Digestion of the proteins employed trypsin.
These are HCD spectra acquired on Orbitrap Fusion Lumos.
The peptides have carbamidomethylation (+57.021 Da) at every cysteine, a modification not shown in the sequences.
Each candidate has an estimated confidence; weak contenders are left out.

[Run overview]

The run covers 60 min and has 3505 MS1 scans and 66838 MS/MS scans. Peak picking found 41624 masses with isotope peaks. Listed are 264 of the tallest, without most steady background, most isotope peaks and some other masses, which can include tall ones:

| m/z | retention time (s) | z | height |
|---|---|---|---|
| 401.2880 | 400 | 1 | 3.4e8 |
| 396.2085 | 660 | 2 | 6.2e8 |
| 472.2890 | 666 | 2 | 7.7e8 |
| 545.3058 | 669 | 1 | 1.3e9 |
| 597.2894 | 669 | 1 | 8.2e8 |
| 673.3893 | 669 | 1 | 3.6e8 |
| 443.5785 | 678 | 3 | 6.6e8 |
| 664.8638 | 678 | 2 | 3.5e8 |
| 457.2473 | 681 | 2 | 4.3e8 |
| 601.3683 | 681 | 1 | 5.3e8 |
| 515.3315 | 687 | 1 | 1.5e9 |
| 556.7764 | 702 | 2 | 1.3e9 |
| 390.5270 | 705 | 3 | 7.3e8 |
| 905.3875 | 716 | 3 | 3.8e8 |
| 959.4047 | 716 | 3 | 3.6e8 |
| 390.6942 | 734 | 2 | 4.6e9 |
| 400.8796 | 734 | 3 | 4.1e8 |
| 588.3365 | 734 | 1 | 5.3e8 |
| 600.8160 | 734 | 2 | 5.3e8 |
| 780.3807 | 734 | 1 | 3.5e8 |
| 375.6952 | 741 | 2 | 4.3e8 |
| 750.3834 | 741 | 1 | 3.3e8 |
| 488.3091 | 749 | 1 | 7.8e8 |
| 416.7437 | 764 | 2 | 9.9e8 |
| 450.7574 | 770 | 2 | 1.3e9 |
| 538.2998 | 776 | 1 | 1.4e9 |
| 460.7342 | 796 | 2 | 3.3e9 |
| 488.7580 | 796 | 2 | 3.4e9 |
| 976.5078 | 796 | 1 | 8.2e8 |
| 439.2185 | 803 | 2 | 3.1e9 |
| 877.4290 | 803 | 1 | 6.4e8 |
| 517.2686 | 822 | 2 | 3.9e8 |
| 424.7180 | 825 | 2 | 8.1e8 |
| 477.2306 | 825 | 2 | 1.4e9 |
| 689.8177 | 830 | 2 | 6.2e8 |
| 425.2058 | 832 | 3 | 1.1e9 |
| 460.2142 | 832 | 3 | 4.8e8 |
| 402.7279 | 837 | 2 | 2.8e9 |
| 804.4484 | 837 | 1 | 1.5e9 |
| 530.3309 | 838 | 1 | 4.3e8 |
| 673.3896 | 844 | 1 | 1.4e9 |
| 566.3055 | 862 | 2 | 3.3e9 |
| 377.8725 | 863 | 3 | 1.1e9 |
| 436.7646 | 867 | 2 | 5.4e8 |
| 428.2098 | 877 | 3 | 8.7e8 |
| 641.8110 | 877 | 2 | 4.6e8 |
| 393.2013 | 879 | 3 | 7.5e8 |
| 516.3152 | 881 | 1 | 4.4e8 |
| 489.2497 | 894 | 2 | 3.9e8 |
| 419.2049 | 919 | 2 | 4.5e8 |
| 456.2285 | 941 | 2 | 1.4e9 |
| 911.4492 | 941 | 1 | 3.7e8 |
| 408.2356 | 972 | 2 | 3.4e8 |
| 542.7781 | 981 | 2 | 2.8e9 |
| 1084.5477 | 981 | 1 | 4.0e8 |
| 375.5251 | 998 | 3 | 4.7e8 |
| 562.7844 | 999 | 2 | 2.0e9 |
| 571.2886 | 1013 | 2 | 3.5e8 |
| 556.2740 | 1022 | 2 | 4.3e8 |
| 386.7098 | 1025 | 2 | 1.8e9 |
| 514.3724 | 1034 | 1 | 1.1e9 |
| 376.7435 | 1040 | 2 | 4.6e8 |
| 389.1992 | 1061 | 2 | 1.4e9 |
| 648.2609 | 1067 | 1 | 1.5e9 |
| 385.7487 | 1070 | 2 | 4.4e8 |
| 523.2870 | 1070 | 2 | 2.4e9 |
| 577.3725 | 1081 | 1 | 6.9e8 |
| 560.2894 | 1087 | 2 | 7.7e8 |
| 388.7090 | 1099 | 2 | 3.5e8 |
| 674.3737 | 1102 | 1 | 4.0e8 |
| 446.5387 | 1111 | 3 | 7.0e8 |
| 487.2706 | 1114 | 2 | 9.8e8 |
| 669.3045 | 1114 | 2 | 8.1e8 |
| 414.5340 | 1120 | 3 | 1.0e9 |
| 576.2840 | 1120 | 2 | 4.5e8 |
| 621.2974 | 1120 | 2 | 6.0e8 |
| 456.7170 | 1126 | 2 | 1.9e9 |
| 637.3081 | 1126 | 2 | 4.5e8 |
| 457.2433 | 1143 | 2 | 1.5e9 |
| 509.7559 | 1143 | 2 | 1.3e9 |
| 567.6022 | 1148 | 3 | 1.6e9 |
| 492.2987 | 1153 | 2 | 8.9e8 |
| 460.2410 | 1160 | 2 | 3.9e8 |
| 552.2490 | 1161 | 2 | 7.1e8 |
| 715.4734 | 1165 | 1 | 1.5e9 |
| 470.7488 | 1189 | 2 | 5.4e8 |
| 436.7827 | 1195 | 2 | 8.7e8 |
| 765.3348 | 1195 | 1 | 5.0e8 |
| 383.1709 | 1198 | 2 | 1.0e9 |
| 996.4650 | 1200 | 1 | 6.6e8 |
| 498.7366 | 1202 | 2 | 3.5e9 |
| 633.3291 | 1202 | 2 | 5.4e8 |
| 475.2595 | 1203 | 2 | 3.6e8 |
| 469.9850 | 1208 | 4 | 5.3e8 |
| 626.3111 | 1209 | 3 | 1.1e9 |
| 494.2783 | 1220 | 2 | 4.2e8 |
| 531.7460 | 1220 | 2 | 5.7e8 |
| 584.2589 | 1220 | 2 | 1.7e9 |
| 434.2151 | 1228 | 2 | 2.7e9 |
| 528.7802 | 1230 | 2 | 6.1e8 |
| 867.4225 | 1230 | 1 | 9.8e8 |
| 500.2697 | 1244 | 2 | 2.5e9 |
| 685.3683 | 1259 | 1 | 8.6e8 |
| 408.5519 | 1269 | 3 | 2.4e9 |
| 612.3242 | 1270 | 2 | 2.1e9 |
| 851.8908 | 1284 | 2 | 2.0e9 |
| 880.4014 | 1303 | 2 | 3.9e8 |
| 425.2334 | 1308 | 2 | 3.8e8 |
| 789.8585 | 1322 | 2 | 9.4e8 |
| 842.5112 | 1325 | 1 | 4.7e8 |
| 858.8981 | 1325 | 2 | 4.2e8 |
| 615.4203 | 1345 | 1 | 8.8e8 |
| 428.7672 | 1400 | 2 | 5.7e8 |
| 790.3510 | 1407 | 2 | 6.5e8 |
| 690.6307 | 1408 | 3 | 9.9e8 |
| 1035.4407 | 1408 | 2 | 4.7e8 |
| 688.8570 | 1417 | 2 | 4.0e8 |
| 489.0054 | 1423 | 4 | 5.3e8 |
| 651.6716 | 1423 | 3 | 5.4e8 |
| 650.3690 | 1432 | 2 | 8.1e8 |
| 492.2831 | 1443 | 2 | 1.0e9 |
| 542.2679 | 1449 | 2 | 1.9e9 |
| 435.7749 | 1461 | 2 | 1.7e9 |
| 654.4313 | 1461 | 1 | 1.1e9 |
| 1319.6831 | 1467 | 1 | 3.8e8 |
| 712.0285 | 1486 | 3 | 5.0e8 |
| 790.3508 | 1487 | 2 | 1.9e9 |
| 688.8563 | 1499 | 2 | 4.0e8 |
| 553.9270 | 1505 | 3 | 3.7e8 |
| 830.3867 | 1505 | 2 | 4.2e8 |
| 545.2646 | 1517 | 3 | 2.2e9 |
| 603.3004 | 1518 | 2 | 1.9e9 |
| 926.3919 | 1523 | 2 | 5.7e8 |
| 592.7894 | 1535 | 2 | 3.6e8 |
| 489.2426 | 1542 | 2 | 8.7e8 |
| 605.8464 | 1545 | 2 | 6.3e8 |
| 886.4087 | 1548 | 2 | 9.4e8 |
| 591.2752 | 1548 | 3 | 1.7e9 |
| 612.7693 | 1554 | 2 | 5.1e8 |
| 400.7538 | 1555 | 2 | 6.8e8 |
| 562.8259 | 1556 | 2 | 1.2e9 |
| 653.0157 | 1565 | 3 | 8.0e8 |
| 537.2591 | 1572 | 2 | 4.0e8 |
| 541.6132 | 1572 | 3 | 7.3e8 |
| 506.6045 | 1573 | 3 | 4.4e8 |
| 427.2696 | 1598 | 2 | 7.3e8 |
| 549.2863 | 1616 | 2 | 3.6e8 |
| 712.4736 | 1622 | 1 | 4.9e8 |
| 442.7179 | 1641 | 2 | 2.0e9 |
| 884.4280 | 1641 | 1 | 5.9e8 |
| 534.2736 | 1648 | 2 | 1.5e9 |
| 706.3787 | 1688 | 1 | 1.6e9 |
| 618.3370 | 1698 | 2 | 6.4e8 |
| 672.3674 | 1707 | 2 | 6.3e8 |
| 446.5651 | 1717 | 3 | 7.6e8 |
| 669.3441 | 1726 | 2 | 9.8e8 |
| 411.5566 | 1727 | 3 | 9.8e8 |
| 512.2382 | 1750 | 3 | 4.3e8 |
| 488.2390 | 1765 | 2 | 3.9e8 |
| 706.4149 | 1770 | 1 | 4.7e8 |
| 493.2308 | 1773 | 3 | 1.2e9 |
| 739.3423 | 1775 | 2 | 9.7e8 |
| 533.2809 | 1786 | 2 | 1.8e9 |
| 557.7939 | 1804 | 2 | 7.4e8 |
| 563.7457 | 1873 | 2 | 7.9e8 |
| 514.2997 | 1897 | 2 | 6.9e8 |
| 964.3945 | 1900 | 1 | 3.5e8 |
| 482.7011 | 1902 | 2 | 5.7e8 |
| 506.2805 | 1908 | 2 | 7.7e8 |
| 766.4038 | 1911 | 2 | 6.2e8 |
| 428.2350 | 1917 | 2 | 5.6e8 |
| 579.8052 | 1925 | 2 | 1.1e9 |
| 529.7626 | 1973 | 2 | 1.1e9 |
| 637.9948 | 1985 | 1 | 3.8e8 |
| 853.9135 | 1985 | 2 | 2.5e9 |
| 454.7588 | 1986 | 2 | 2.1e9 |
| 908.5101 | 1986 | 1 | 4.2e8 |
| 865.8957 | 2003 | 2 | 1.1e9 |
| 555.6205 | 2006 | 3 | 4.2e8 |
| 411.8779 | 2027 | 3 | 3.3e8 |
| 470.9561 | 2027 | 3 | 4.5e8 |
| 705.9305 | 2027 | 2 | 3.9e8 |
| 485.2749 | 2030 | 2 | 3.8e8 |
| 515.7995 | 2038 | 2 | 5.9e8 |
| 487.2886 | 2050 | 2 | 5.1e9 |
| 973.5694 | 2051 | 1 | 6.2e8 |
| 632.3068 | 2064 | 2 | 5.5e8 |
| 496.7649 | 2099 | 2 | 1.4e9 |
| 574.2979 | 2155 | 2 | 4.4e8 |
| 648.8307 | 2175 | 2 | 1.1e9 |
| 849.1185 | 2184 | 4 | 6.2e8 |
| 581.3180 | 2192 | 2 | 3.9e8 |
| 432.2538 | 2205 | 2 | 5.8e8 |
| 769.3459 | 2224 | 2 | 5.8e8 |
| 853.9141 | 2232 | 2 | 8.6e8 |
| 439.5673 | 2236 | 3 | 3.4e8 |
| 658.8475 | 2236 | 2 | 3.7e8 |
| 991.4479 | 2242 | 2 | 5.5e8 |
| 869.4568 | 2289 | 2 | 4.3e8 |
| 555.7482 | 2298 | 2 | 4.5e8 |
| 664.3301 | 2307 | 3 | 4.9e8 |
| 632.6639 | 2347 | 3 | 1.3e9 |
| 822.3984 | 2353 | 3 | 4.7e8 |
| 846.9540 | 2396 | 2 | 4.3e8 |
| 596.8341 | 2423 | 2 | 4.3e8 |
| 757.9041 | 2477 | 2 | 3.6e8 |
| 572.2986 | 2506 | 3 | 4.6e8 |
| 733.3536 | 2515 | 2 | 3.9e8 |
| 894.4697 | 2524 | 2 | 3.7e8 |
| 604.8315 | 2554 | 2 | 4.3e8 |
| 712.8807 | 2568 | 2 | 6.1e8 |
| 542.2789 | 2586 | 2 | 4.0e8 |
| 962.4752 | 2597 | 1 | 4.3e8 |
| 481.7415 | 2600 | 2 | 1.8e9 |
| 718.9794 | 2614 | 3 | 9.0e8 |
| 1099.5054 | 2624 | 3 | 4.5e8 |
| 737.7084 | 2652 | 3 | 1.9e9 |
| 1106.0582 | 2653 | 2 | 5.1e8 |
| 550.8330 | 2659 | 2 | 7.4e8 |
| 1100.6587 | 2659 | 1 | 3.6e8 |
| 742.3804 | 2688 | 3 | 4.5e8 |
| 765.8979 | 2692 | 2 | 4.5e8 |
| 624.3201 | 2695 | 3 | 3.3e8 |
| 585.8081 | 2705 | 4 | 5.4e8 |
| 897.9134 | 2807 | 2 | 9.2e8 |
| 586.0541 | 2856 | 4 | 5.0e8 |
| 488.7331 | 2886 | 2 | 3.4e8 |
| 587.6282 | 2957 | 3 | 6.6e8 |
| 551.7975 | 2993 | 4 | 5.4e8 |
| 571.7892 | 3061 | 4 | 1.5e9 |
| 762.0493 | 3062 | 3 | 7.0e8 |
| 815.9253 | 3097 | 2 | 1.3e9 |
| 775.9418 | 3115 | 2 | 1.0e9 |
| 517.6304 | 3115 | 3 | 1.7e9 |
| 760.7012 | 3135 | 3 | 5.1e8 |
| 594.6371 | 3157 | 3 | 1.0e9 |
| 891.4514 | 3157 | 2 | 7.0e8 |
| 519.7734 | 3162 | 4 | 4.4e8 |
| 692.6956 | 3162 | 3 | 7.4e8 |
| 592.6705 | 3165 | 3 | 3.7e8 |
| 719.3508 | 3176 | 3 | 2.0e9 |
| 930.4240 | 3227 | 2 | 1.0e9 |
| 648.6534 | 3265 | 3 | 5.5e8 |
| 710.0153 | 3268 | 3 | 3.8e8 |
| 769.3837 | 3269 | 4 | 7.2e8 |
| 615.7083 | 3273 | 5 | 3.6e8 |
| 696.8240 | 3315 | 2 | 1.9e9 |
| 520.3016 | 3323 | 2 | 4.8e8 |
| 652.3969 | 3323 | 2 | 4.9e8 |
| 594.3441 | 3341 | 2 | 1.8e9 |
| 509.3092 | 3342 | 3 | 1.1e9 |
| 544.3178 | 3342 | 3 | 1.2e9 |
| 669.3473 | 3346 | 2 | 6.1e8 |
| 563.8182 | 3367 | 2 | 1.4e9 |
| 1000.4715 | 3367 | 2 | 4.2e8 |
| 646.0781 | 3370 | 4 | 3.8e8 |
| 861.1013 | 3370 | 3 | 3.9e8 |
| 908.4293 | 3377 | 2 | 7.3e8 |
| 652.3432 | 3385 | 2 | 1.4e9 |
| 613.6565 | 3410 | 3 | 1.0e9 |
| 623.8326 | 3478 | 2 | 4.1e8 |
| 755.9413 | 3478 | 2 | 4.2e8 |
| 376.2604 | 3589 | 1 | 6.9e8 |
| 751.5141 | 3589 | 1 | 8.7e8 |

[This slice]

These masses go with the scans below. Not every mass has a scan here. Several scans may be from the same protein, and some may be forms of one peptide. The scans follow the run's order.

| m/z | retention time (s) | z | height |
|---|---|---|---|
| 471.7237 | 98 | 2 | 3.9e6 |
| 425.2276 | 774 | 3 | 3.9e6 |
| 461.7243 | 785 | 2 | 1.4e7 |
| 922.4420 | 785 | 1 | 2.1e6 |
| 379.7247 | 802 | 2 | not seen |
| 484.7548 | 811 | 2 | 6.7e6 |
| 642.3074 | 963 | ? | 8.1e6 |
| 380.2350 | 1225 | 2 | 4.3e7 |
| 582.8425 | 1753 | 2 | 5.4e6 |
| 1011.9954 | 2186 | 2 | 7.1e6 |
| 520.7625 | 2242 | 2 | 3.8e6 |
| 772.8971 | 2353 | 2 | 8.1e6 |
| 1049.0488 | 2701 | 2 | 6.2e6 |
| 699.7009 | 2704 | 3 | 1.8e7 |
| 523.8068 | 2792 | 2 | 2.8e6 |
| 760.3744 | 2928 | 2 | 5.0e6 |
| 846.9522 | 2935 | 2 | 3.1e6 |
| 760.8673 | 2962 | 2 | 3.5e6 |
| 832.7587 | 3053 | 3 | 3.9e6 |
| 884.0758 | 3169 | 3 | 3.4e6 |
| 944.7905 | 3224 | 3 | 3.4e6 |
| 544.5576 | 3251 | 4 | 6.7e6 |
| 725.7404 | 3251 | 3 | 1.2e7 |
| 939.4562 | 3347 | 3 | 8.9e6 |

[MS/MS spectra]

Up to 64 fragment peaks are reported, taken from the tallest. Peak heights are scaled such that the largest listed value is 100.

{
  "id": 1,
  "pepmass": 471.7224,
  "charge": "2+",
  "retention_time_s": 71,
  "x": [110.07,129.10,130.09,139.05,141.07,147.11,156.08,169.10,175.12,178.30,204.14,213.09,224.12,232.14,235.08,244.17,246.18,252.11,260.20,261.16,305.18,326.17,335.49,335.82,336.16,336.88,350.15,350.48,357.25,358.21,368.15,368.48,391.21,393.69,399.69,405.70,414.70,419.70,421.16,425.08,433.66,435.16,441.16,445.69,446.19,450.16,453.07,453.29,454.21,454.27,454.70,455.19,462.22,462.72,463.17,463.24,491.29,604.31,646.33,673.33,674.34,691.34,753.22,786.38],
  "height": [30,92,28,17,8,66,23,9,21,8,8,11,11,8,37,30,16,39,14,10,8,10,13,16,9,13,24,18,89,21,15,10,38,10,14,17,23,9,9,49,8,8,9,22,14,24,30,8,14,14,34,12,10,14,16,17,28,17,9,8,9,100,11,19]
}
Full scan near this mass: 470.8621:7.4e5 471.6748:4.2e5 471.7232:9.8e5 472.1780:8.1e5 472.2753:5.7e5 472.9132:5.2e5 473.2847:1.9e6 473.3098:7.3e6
Fragment assignments: y1 +R at 175.12 | y5 at 604.31 | y6 +S at 691.34 | y7²⁺ +H at 414.70 | b2 +NH at 252.11 | y6-H2O at 673.33 | y7-H2O²⁺ at 405.70 | b2-NH3 at 235.08 | a2 at 224.12 | parent-H2O²⁺ at 462.72 | imm H at 110.07
Sequence: NHSENVSR [probable]

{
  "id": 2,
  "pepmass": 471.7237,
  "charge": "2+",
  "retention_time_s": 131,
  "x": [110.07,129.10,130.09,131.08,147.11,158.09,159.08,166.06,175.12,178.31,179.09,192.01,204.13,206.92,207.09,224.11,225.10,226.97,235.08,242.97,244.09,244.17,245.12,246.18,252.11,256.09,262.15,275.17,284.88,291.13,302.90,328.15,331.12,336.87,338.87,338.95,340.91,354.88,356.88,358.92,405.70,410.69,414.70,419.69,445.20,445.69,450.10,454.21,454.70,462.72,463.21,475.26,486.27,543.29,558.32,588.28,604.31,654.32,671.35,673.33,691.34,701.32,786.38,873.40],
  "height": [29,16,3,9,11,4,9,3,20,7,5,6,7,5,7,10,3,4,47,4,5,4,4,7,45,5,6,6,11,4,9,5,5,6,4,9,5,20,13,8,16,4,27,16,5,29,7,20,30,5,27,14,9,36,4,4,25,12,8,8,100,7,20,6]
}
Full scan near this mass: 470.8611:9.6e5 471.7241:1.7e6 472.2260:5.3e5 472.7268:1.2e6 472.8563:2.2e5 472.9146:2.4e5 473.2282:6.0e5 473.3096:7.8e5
Same precursor as scan 1. The peaks in common include that scan's b2, y1, y5, y6 and y7²⁺.
Fragment assignments: y1 +R at 175.12 | y2 +S at 262.15 | y4 +NV at 475.26 | y5 +E at 604.31 | y6 +S at 691.34 | y7²⁺ +H at 414.70 | b2 +NH at 252.11 | y1-NH3 at 158.09 | y2-NH3 at 245.12 | y6-H2O at 673.33 | y7-H2O²⁺ at 405.70 | b2-NH3 at 235.08 | a2 at 224.11 | parent-H2O²⁺ at 462.72 | parent-NH3²⁺ at 463.21 | internal HS-H2O at 207.09 | internal HS at 225.10 | internal EN at 244.09 | internal SEN at 331.12 | imm H at 110.07
Sequence: NHSENVSR [secure]

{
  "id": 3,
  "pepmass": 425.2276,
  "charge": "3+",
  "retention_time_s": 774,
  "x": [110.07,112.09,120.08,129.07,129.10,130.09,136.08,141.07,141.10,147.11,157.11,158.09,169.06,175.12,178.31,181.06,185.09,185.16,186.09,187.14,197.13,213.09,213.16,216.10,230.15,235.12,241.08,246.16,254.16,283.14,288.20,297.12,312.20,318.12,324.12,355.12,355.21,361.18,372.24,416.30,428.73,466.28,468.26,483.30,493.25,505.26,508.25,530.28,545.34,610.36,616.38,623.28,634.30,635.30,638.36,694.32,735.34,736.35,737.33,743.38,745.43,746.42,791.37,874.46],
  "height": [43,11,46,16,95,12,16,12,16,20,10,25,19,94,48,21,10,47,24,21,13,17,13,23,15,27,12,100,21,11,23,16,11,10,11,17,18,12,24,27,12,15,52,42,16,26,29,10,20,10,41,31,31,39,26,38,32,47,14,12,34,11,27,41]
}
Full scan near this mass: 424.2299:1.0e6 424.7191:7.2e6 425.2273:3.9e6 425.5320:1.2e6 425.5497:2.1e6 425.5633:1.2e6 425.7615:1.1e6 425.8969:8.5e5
Fragment assignments: y1 +R at 175.12 | y2 +A at 246.16 | y3 +D at 361.18 | y4 +F at 508.25 | y5 +D at 623.28 | y6 +A at 694.32 | y7 +P at 791.37 | b2 +RP at 254.16 | b3 +T at 355.21 | b4 +K at 483.30 | y1-H2O at 157.11 | y1-NH3 at 158.09 | b4-NH3 at 466.28 | imm R-NH3 at 112.09 | imm F at 120.08
Sequence: RPTKPADFDAR [secure]

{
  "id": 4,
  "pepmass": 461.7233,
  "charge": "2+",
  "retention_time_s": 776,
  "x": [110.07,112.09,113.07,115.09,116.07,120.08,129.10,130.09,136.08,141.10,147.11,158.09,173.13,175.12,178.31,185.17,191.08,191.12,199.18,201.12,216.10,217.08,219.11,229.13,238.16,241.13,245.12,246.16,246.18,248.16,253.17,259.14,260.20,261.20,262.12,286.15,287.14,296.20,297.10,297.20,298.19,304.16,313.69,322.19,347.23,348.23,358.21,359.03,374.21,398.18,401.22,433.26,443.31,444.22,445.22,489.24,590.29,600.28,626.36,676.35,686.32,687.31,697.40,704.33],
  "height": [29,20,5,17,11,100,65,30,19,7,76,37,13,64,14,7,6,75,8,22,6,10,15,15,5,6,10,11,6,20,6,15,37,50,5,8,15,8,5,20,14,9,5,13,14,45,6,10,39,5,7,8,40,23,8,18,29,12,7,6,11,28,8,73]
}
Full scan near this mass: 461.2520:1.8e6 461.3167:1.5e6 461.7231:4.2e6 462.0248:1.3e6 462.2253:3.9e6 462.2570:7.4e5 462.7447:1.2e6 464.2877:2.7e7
Fragment assignments: y1 +R at 175.12 | y3 +AQ at 374.21 | y4 +D at 489.24 | y4²⁺ at 245.12 | y5 +T at 590.29 | y6 +N at 704.33 | b2 +AF at 219.11 | y1-NH3 at 158.09 | y2-NH3 at 286.15 | y5-NH3²⁺ at 287.14 | y6-H2O at 686.32 | y6-NH3 at 687.31 | a2 at 191.12 | imm R-NH3 at 112.09 | imm F at 120.08
Sequence: AFNTDAQR [secure]

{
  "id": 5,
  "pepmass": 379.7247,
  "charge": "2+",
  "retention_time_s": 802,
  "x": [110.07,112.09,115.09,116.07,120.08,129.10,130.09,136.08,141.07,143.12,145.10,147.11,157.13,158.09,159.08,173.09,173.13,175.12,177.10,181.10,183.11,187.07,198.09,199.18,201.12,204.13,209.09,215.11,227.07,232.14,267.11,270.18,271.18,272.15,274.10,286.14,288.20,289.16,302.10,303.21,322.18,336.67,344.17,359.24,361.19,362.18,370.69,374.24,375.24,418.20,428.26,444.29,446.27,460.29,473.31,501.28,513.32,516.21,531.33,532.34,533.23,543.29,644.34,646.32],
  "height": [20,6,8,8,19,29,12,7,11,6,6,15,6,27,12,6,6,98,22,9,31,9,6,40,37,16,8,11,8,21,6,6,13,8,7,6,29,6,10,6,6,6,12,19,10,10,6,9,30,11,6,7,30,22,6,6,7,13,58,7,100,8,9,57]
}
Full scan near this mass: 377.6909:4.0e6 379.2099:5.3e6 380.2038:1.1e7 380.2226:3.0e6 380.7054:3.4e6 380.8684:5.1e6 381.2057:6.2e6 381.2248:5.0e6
Fragment assignments: y1 +K at 147.11 | y2 +G at 204.13 | y3 +V at 303.21 | y4 +A at 374.24 | y5 +V at 473.31 | b2 +GE at 187.07 | b3 +V at 286.14 | y1-H2O at 129.10 | y1-NH3 at 130.09 | a2 at 159.08
Sequence: GEVVAVGK [probable]

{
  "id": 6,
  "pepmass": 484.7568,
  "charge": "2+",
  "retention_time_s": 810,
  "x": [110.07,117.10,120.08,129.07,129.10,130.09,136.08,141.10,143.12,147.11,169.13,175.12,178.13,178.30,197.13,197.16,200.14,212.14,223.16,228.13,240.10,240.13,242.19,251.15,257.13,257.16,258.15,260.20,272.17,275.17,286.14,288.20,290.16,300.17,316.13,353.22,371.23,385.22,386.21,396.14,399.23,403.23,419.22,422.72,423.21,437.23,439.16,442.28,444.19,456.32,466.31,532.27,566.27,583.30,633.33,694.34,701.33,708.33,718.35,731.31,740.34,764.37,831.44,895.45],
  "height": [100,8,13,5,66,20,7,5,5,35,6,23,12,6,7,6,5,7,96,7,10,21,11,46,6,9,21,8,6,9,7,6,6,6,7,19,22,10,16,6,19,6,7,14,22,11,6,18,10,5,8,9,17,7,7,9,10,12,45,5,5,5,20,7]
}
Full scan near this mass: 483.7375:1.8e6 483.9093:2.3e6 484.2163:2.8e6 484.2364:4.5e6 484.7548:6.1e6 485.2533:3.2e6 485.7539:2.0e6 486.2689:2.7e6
Fragment assignments: y1 +K at 147.11 | y2 +Q at 275.17 | y3 +Q at 403.23 | y4 +E at 532.27 | y5 +W at 718.35 | y6 +I at 831.44 | b2 +HI at 251.15 | b3 +W at 437.23 | b4 +E at 566.27 | b5 +Q at 694.34 | y1-H2O at 129.10 | y1-NH3 at 130.09 | y2-H2O at 257.16 | y2-NH3 at 258.15 | y3-H2O at 385.22 | y3-NH3 at 386.21 | y5-NH3 at 701.33 | b3-H2O at 419.22 | a2 at 223.16 | internal QQ at 257.13 | internal IW at 300.17 | internal WE at 316.13 | internal WEQ at 444.19 | imm H at 110.07
Sequence: HIWEQQK [probable]

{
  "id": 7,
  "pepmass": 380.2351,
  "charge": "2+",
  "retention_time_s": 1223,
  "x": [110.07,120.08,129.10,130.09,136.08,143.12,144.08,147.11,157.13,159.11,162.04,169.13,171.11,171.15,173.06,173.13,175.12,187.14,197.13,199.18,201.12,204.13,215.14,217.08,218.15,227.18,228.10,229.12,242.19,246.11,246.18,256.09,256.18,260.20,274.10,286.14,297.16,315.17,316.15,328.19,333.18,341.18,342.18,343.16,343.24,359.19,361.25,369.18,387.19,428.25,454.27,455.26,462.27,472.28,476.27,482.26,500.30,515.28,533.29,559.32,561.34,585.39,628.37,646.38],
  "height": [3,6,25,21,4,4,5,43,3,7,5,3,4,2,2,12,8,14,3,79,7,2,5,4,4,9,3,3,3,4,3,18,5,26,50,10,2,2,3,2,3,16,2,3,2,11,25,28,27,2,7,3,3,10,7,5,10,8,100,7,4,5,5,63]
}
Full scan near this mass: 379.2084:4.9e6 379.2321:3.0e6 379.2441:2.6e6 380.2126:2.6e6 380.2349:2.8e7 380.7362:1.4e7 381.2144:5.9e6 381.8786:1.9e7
Fragment assignments: y1 +K at 147.11 | y2 +I at 260.20 | y3 +T at 361.25 | y4 +D at 476.27 | y5 +G at 533.29 | y6 +L at 646.38 | b2 +LL at 227.18 | y1-H2O at 129.10 | y1-NH3 at 130.09 | y2-H2O at 242.19 | y3-H2O at 343.24 | y5-H2O at 515.28 | y6-H2O at 628.37 | b5-H2O at 482.26 | a2 at 199.18 | internal LG-CO at 143.12 | internal LG at 171.11 | internal GD at 173.06 | internal TI-CO at 187.14 | internal TI-H2O at 197.13 | internal TI at 215.14 | internal DT at 217.08 | internal GDT-H2O at 256.09 | internal GDT at 274.10 | internal LGD at 286.14 | internal LGDT at 387.19
Sequence: LLGDTIK [secure]

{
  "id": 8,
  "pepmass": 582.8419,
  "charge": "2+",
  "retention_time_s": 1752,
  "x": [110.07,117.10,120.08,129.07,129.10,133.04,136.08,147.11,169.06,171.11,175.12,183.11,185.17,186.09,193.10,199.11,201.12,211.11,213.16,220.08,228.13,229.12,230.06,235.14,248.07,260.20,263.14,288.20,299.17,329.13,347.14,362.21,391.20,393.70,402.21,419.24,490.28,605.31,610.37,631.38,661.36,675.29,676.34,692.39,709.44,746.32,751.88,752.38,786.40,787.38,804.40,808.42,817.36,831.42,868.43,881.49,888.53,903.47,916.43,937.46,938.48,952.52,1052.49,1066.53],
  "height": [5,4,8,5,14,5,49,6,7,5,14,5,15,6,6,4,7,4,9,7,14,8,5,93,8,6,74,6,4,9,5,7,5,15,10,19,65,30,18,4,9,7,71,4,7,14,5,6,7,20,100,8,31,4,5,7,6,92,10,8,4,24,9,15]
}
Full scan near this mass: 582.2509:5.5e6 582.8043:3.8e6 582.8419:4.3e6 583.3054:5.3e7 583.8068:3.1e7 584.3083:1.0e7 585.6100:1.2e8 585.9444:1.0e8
Fragment assignments: y1 +R at 175.12 | y2 +L at 288.20 | y5 +PPQ at 610.37 | y6 +V at 709.44 | y8 +GD at 881.49 | y9 +A at 952.52 | b2 +IV at 213.16 | a2 at 185.17
Sequence: IVAGDVPPQLR [probable]
Likely also present: VYVQADAPFR [z=2] - b2 at 263.14 | b3 at 362.21 | y3 at 419.24 | y4 at 490.28 | y5 at 605.31 | y6 at 676.34 | y7 at 804.40 | y8 at 903.47 | y9 at 1066.53

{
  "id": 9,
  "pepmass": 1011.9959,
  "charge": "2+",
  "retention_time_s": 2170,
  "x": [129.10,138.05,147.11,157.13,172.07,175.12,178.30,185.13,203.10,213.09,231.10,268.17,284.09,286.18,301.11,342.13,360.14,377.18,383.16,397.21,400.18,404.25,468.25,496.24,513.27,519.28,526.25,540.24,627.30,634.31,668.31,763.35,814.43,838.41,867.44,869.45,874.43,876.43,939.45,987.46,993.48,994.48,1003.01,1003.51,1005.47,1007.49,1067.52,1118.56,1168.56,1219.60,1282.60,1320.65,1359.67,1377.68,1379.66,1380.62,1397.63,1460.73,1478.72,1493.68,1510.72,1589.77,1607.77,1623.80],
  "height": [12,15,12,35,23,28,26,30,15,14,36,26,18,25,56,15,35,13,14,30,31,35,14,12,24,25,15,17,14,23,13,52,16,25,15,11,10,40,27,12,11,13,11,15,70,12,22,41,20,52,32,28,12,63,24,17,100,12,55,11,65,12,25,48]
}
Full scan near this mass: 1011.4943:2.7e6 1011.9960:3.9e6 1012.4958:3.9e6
Fragment assignments: y1 +R at 175.12 | y3 +SD at 377.18 | y4 +Y at 540.24 | y5 +Q at 668.31 | y7 +GL at 838.41 | y8 +T at 939.45 | y9 +Q at 1067.52 | y10 +T at 1168.56 | y11 +N at 1282.60 | y12 +D at 1397.63 | y13 +I at 1510.72 | y14 +L at 1623.80 | b2 +GN at 172.07 | b3 +E at 301.11 | b4 +V at 400.18 | b5 +L at 513.27 | y12-NH3 at 1380.62 | y13-NH3 at 1493.68 | b3-NH3 at 284.09 | b4-NH3 at 383.16 | b5-NH3 at 496.24
Sequence: GNEVLIDNTQTGLQYSDR [secure]
Likely also present: ALTEETGTTIEIEDDGTVK [z=2] - y1 at 147.11 | b2 at 185.13 | b3 at 286.18 | y4 at 404.25 | y5 at 519.28 | y6 at 634.31 | y7 at 763.35 | y8 at 876.43 | y9 at 1005.47 | y10 at 1118.56 | y11 at 1219.60 | y12 at 1320.65 | y13 at 1377.68 | y14 at 1478.72 | y15 at 1607.77

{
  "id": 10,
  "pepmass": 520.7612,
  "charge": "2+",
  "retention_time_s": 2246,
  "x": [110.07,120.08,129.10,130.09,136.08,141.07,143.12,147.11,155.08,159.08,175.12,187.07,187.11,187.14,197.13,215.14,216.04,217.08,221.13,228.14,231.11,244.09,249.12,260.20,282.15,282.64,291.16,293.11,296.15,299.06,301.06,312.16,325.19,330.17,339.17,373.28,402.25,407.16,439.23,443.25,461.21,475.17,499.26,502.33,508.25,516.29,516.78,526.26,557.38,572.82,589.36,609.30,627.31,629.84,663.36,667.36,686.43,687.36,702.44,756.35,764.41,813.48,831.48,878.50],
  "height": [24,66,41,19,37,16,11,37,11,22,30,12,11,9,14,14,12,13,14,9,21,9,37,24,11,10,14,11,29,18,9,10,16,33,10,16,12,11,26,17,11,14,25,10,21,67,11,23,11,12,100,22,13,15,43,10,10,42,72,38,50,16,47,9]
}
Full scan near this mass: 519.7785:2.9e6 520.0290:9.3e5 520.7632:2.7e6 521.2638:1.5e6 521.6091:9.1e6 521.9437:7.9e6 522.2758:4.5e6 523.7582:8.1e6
Fragment assignments: y1 +R at 175.12 | y3 +NI at 402.25 | y4 +N at 516.29 | y5 +F at 663.36 | y6 +T at 764.41 | y4-NH3 at 499.26 | a2 at 249.12 | imm F at 120.08
Sequence: EFTFNNIR [secure]

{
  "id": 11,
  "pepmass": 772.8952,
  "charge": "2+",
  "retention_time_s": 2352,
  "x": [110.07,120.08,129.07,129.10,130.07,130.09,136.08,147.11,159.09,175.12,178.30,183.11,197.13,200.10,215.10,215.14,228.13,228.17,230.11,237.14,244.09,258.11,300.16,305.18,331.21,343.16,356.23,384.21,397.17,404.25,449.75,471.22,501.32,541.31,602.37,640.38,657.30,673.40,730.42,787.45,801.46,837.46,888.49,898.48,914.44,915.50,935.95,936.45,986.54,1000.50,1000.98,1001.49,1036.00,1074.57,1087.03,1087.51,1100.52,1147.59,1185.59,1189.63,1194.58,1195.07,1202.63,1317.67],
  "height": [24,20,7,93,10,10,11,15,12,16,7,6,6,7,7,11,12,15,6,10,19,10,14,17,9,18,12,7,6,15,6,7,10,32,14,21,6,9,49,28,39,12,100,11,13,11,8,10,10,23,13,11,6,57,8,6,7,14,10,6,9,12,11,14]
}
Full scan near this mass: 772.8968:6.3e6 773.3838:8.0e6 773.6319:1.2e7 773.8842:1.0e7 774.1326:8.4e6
Fragment assignments: y1 +R at 175.12 | y3 +GV at 331.21 | y5 +GL at 501.32 | y6 +T at 602.37 | y7 +A at 673.40 | y8 +G at 730.42 | y9 +A at 801.46 | y10 +S at 888.49 | y11 +W at 1074.57 | y12 +Q at 1202.63 | y13 +D at 1317.67 | b2 +GA at 129.07 | b3 +V at 228.13 | b4 +D at 343.16 | b5 +Q at 471.22 | b6 +W at 657.30 | y12-NH3 at 1185.59 | internal AGA at 200.10 | internal GAT at 230.11 | imm W at 159.09
Sequence: GAVDQWSAGATGLGVR [secure]

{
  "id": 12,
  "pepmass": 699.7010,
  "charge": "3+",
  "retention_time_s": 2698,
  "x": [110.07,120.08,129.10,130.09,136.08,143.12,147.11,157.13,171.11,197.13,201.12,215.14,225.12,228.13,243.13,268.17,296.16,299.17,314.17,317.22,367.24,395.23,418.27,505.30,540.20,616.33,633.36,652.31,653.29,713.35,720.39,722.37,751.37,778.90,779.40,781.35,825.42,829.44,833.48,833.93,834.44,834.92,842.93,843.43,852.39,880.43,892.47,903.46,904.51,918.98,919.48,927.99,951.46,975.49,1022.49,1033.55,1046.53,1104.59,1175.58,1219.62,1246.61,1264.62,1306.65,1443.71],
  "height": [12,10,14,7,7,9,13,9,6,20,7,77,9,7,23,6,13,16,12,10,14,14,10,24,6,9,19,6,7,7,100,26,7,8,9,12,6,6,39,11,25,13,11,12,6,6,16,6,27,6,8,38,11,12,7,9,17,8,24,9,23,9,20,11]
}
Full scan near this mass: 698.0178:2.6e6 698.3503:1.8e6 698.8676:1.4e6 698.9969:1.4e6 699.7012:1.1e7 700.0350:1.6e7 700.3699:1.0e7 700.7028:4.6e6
Fragment assignments: y1 +K at 147.11 | y3 +GL at 317.22 | y4 +T at 418.27 | y5 +S at 505.30 | y6 +Q at 633.36 | y7 +S at 720.39 | y8 +L at 833.48 | y9 +A at 904.51 | y10 +E at 1033.55 | y11 +A at 1104.59 | y12 +D at 1219.62 | y13 +S at 1306.65 | y14 +H at 1443.71 | y14²⁺ at 722.37 | y15²⁺ +I at 778.90 | y16²⁺ +Q at 842.93 | y17²⁺ +V at 892.47 | y18²⁺ +A at 927.99 | b2 +EL at 243.13 | b3 +A at 314.17 | b12 at 1264.62 | y1-H2O at 129.10 | y1-NH3 at 130.09 | y4-NH3²⁺ at 201.12 | y6-NH3 at 616.33 | y14-H2O²⁺ at 713.35 | y16-H2O²⁺ at 833.93 | y18-H2O²⁺ at 918.98 | y18-NH3²⁺ at 919.48 | b2-H2O at 225.12 | b3-H2O at 296.16 | b4-H2O at 395.23 | b9-H2O at 975.49 | b10-H2O at 1046.53 | b11-H2O at 1175.58 | b12-H2O at 1246.61 | a2 at 215.14 | internal AV-CO at 143.12 | internal AV at 171.11 | internal VQ at 228.13 | internal AVQ at 299.17 | imm H at 110.07 | y15²⁺ M+1 at 779.40 | y16²⁺ M+1 at 843.43
Sequence: ELAVQIHSDAEALSQSTGLK [secure]

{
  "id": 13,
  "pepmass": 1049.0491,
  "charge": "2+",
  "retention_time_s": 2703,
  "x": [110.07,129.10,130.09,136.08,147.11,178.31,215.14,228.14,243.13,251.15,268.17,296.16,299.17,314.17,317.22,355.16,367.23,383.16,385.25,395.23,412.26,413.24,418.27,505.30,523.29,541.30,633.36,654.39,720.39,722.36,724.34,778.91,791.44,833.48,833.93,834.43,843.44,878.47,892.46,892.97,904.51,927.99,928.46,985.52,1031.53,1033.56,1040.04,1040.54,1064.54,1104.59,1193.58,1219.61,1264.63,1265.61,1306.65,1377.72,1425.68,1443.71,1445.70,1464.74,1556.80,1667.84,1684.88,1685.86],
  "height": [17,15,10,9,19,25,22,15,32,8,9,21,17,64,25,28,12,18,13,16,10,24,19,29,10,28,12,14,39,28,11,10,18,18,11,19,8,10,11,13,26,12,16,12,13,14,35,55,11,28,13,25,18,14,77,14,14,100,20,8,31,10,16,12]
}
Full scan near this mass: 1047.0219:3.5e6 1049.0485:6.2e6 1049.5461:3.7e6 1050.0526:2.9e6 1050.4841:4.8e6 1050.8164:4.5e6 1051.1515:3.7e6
The same neutral mass as scan 12, in a different charge state and at about the same time. Shared peaks include scan 12's y11, y12, y13, y14, y14²⁺, y15²⁺, y17²⁺ and y18²⁺.
Fragment assignments: y1 +K at 147.11 | y3 +GL at 317.22 | y4 +T at 418.27 | y5 +S at 505.30 | y6 +Q at 633.36 | y7 +S at 720.39 | y8 +L at 833.48 | y9 +A at 904.51 | y10 +E at 1033.56 | y11 +A at 1104.59 | y12 +D at 1219.61 | y13 +S at 1306.65 | y14 +H at 1443.71 | y14²⁺ at 722.36 | y15 +I at 1556.80 | y15²⁺ at 778.91 | y16 +Q at 1684.88 | y17²⁺ +V at 892.46 | y18²⁺ +A at 927.99 | b2 +EL at 243.13 | b3 +A at 314.17 | b4 +V at 413.24 | b5 +Q at 541.30 | b6 +I at 654.39 | b7 +H at 791.44 | b8 +S at 878.47 | b10 +DA at 1064.54 | b11 +E at 1193.58 | b12 +A at 1264.63 | b13 +L at 1377.72 | b14 +S at 1464.74 | y1-H2O at 129.10 | y1-NH3 at 130.09 | y16-NH3 at 1667.84 | y16-H2O²⁺ at 833.93 | y16-NH3²⁺ at 834.43 | b3-H2O at 296.16 | b4-H2O at 395.23 | b5-H2O at 523.29 | a2 at 215.14 | a4 at 385.25 | parent-H2O²⁺ at 1040.04 | parent-NH3²⁺ at 1040.54 | internal VQ at 228.14 | internal IH at 251.15 | internal AVQ at 299.17 | internal LAVQ at 412.26 | imm H at 110.07
Sequence: ELAVQIHSDAEALSQSTGLK [secure]

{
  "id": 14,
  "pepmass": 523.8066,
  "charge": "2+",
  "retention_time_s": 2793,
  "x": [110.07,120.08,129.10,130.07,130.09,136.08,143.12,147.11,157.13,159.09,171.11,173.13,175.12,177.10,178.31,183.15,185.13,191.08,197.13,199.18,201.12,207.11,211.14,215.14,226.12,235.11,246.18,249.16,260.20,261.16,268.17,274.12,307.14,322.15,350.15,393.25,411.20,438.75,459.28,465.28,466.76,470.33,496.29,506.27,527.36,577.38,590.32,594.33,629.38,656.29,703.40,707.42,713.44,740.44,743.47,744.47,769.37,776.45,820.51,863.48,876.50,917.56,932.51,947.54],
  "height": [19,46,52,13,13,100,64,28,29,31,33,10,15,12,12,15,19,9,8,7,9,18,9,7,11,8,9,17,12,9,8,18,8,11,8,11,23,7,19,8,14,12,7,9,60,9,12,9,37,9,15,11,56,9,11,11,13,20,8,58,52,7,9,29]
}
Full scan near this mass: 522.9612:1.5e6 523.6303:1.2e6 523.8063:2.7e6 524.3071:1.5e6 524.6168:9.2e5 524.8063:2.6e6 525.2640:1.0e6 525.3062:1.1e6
Fragment assignments: y1 +K at 147.11 | y2 +L at 260.20 | y4 +PI at 470.33 | y5 +G at 527.36 | y6 +W at 713.44 | y7 +Y at 876.50 | y7²⁺ at 438.75 | y8 +A at 947.54 | b2 +VA at 171.11 | y1-H2O at 129.10 | y1-NH3 at 130.09 | a2 at 143.12 | internal GPI at 268.17 | imm Y at 136.08 | imm W at 159.09
Sequence: VAYWGPILK [secure]

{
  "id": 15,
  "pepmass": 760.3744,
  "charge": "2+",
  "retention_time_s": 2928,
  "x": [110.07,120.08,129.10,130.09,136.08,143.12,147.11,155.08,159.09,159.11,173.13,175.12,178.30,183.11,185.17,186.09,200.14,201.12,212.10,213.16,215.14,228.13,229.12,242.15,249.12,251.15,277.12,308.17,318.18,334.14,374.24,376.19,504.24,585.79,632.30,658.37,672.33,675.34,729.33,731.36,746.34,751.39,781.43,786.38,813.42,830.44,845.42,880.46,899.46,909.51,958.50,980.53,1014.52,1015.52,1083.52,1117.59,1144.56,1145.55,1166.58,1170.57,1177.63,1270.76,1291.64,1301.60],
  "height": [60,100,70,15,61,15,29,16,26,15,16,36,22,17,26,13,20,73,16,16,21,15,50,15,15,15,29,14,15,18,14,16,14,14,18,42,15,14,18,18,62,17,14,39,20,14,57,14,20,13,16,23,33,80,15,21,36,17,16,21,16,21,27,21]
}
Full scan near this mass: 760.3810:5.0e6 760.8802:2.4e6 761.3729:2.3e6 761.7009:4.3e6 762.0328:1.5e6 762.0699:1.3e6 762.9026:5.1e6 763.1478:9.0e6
Fragment assignments: y1 +K at 147.11 | y3 +NG at 318.18 | y5 +DA at 504.24 | y6 +Q at 632.30 | y7 +N at 746.34 | y8 +V at 845.42 | y9 +L at 958.50 | y10 +G at 1015.52 | y11 +E at 1144.56 | y12 +F at 1291.64 | b2 +DL at 229.12 | b3 +F at 376.19 | b6 +EGL at 675.34 | y1-H2O at 129.10 | y1-NH3 at 130.09 | a2 at 201.12 | internal FEG at 334.14 | imm F at 120.08
Sequence: DLFEGLVNQDANGK [secure]
Likely also present: RLEASDGGLDSAELAAELGM[Oxidation]EHQAVVGAVK [z=4] - y4 at 374.24 | b8 at 786.38 | b9 at 899.46 | b13 at 1301.60

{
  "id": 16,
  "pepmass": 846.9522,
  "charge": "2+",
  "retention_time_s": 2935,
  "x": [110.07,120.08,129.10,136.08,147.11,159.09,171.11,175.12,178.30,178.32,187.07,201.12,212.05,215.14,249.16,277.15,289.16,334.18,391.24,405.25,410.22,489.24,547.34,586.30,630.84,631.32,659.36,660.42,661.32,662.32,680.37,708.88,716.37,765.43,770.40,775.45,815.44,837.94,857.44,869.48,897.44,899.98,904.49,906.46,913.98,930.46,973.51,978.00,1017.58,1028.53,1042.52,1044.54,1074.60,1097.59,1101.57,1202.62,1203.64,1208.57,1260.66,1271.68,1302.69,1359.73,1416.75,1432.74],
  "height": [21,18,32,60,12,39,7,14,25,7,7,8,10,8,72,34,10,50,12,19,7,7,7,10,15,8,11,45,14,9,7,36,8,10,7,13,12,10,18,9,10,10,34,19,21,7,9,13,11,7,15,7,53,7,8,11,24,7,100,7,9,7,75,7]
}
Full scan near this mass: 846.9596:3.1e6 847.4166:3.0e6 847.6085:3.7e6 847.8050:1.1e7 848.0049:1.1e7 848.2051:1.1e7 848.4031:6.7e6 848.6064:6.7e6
Fragment assignments: y1 +K at 147.11 | y3 +PF at 391.24 | y4 +R at 547.34 | y5 +L at 660.42 | y6 +D at 775.45 | y7 +E at 904.49 | y8 +I at 1017.58 | y9 +G at 1074.60 | y10 +E at 1203.64 | y11 +G at 1260.66 | y11²⁺ at 630.84 | y12 +V at 1359.73 | y12²⁺ at 680.37 | y13 +G at 1416.75 | y13²⁺ at 708.88 | y14²⁺ +I at 765.43 | b2 +YI at 277.15 | b3 +G at 334.18 | b12 at 1302.69 | y1-H2O at 129.10 | a2 at 249.16 | parent-H2O²⁺ at 837.94 | internal IG at 171.11 | internal GE at 187.07 | imm F at 120.08 | imm Y at 136.08
Sequence: YIGVGEGIEDLRPFK [secure]

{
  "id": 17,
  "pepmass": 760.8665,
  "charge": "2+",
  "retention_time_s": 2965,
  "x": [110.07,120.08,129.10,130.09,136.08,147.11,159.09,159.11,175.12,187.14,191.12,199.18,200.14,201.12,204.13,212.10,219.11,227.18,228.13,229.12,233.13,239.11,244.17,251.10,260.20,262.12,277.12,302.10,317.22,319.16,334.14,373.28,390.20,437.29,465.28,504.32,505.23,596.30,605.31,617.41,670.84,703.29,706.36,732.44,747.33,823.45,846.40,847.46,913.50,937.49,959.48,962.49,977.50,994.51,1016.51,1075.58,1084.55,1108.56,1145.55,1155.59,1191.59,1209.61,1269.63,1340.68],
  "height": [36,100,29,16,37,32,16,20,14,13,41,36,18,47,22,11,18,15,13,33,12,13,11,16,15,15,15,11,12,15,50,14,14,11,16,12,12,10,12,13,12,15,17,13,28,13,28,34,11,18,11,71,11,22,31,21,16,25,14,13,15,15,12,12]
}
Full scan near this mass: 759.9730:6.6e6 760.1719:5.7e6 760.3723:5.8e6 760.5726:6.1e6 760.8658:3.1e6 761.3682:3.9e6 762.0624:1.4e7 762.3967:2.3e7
Relative to scan 15, this peptide measures about 0.98 Da heavier. Shared peaks include scan 15's b2 and y1. Shifted by that mass: scan 15's y3 to 319.16, y7 to 747.33, y8 to 846.40, y9 to 959.48, y11 to 1145.55.
Fragment assignments: y1 +K at 147.11 | y2 +G at 204.13 | y3 +N[Deamidated] at 319.16 | y4 +A at 390.20 | y7 +NQD at 747.33 | y8 +V at 846.40 | y9 +L at 959.48 | y11 +EG at 1145.55 | b2 +DL at 229.12 | b4 +FE at 505.23 | b9 at 1016.51 | y1-H2O at 129.10 | y1-NH3 at 130.09 | a2 at 201.12 | internal DAN[Deamidated] at 302.10 | internal FEG at 334.14 | imm F at 120.08
Sequence: DLFEGLVNQDAN[Deamidated]GK [secure]

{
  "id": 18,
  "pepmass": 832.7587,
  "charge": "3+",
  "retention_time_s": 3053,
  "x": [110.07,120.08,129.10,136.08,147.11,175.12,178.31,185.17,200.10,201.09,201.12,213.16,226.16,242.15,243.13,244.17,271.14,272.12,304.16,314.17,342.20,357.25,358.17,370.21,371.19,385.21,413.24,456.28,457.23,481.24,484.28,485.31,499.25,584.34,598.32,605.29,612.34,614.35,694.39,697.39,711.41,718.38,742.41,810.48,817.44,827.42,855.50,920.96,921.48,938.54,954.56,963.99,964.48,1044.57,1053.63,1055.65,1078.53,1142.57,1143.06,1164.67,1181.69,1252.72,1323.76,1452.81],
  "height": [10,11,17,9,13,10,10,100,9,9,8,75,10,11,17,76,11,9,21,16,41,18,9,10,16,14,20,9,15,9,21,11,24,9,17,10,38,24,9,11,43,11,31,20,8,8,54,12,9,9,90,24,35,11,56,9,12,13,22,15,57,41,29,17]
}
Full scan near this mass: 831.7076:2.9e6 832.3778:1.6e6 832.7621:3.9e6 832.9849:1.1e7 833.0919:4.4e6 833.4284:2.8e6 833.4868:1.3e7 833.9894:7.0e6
Fragment assignments: y1 +R at 175.12 | y2 +E at 304.16 | y5 +SVD at 605.29 | y6 +L at 718.38 | y7 +V at 817.44 | y9 +NL at 1044.57 | y15²⁺ at 827.42 | y18²⁺ +SSV at 963.99 | y21²⁺ +EDI at 1142.57 | b2 +VI at 213.16 | b3 +E at 342.20 | b4 +D at 457.23 | a2 at 185.17 | internal QAA at 271.14 | imm H at 110.07 | y18²⁺ M+1 at 964.48 | y21²⁺ M+1 at 1143.06
Sequence: VIEDISSVDSQAAHNLVLSVDER [secure]

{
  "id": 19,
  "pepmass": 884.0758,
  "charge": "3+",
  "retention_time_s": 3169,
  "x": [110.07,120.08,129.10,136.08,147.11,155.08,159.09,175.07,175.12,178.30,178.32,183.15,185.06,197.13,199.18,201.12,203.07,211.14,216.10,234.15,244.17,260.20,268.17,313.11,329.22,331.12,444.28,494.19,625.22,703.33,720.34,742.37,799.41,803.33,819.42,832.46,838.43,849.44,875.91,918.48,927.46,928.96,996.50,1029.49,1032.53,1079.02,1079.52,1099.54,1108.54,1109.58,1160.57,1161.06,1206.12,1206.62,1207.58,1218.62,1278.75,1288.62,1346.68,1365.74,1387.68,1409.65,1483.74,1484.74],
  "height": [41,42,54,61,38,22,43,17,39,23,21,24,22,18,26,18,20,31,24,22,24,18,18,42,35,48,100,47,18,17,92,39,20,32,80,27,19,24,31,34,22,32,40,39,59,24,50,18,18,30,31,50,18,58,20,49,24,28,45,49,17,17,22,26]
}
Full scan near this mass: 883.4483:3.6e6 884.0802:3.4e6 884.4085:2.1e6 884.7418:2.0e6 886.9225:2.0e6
Fragment assignments: y1 +R at 175.12 | y6 at 720.34 | y7 +V at 819.42 | y8 +V at 918.48 | y9 +N at 1032.53 | y11 +SV at 1218.62 | y12 +Q at 1346.68 | y13 +H at 1483.74 | y13²⁺ at 742.37 | y17²⁺ at 1029.49 | y18²⁺ +V at 1079.02 | b2 +DS at 203.07 | b3 +Q at 331.12 | b4 +Y at 494.19 | y6-NH3 at 703.33 | b2-H2O at 185.06 | b3-H2O at 313.11 | a2 at 175.07 | internal SQ at 216.10 | imm H at 110.07 | imm Y at 136.08 | imm W at 159.09 | y18²⁺ M+1 at 1079.52 | y13 M+1 at 1484.74
Sequence: DSQYVSDWWHQSVNVVGSYHTR [secure]

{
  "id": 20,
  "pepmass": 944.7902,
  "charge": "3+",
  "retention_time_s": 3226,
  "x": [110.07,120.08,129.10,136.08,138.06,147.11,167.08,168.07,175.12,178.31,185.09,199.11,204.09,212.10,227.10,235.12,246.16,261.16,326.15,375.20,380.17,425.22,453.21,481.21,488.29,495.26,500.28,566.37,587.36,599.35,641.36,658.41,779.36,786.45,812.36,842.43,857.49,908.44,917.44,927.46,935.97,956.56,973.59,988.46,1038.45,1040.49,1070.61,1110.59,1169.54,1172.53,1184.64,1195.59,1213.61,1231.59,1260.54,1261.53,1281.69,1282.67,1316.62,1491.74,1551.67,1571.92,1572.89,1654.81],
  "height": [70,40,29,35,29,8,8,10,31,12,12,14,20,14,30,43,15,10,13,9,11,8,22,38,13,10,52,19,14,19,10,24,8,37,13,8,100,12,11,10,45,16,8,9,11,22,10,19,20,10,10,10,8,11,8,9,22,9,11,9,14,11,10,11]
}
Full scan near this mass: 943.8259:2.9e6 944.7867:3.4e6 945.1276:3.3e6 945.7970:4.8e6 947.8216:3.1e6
Fragment assignments: y1 +R at 175.12 | y2 +A at 246.16 | y3 +E at 375.20 | y4 +I at 488.29 | y5 +V at 587.36 | y6 +A at 658.41 | y7 +Q at 786.45 | y8 +A at 857.49 | y9 +V at 956.56 | y10 +N at 1070.61 | y11 +N at 1184.64 | y12 +P at 1281.69 | b13 at 1551.67 | b17²⁺ at 988.46 | y6-NH3 at 641.36 | y17-NH3²⁺ at 935.97 | internal PNN at 326.15 | internal PNNV at 425.22 | imm F at 120.08 | imm Y at 136.08
Sequence: ASYSM[Oxidation]EFLKYD[Methyl]DAPNNVAQAVIEAR [outside chance]; ASYSM[Oxidation]EFLKYDD[Methyl]APNNVAQAVIEAR [outside chance]; ASYSM[Oxidation]E[Methyl]FLKYDDAPNNVAQAVIEAR [outside chance]
Too few site-determining ions to place the modification firmly.

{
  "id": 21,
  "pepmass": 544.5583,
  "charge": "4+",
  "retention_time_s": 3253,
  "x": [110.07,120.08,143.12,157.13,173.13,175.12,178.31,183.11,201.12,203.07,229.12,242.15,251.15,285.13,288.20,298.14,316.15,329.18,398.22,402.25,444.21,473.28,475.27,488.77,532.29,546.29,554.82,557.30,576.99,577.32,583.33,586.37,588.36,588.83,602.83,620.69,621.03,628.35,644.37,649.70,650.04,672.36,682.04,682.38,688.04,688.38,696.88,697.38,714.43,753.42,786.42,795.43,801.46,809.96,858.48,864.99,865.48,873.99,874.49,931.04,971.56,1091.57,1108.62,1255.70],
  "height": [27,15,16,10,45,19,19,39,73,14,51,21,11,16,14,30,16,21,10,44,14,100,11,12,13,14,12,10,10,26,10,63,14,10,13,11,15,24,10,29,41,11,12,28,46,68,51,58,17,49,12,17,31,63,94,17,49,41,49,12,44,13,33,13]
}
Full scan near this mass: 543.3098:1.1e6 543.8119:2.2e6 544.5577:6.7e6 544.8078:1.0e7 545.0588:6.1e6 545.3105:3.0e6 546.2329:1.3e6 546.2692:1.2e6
Fragment assignments: y1 +R at 175.12 | y2 +I at 288.20 | y3 +N at 402.25 | y4 +A at 473.28 | y5 +L at 586.37 | y6 +Q at 714.43 | y7 +S at 801.46 | y8 +G at 858.48 | y9 +L at 971.56 | y10 +H at 1108.62 | y10²⁺ at 554.82 | y11 +F at 1255.70 | y11²⁺ at 628.35 | y12²⁺ +H at 696.88 | y13²⁺ +L at 753.42 | y14²⁺ +L at 809.96 | y15²⁺ +Q at 873.99 | y16³⁺ +L at 620.69 | y17³⁺ +S at 649.70 | y18³⁺ +D at 688.04 | b2 +LD at 229.12 | b3 +S at 316.15 | b5 +LQ at 557.30 | b10²⁺ at 602.83 | b14²⁺ at 795.43 | y15-H2O²⁺ at 864.99 | y15-NH3²⁺ at 865.48 | b3-H2O at 298.14 | b14-H2O²⁺ at 786.42 | a2 at 201.12 | internal DS at 203.07 | internal LQ at 242.15 | internal LH at 251.15 | internal HF at 285.13 | internal SLQ at 329.18 | internal DSLQ at 444.21 | imm H at 110.07 | imm F at 120.08 | y16³⁺ M+1 at 621.03 | y17³⁺ M+1 at 650.04 | y18³⁺ M+1 at 688.38 | y12²⁺ M+1 at 697.38 | y15²⁺ M+1 at 874.49
Sequence: LDSLQLLHFHLGSQLANIR [secure]

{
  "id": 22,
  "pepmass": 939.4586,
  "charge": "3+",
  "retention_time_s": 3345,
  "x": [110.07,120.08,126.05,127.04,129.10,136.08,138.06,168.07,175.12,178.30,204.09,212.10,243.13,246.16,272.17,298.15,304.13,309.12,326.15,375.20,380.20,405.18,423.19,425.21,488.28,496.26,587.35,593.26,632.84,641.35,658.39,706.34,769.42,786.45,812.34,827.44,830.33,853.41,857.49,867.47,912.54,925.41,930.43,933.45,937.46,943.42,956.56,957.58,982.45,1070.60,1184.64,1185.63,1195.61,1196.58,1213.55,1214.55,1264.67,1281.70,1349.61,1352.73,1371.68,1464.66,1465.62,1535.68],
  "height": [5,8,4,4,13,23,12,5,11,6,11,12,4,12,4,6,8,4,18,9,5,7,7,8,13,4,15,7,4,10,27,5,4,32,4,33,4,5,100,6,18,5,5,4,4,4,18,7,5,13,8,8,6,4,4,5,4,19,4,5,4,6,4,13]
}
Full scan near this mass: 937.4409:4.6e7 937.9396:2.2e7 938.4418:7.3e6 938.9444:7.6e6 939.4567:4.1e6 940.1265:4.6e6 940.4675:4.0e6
Fragment assignments: none made
Sequence: no peptide assigned

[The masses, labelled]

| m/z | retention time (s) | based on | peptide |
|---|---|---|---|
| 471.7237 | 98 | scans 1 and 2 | NHSENVSR |
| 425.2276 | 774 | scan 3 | RPTKPADFDAR |
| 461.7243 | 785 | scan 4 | AFNTDAQR |
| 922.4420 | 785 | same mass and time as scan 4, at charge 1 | AFNTDAQR |
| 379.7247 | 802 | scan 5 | GEVVAVGK |
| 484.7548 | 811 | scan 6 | HIWEQQK |
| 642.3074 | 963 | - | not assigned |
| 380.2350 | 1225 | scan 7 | LLGDTIK |
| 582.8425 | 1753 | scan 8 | IVAGDVPPQLR |
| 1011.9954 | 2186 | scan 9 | GNEVLIDNTQTGLQYSDR |
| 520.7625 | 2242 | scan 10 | EFTFNNIR |
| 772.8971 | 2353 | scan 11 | GAVDQWSAGATGLGVR |
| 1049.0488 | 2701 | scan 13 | ELAVQIHSDAEALSQSTGLK |
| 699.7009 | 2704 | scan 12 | ELAVQIHSDAEALSQSTGLK |
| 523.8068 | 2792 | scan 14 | VAYWGPILK |
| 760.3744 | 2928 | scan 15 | DLFEGLVNQDANGK |
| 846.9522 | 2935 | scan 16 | YIGVGEGIEDLRPFK |
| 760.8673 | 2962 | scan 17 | DLFEGLVNQDAN[Deamidated]GK |
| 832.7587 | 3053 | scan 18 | VIEDISSVDSQAAHNLVLSVDER |
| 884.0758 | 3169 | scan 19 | DSQYVSDWWHQSVNVVGSYHTR |
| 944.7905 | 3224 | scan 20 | ASYSM[Oxidation]EFLKYD[Methyl]DAPNNVAQAVIEAR (only a guess) |
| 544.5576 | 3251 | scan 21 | LDSLQLLHFHLGSQLANIR |
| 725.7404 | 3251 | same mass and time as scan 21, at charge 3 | LDSLQLLHFHLGSQLANIR |
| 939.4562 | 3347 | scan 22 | not assigned |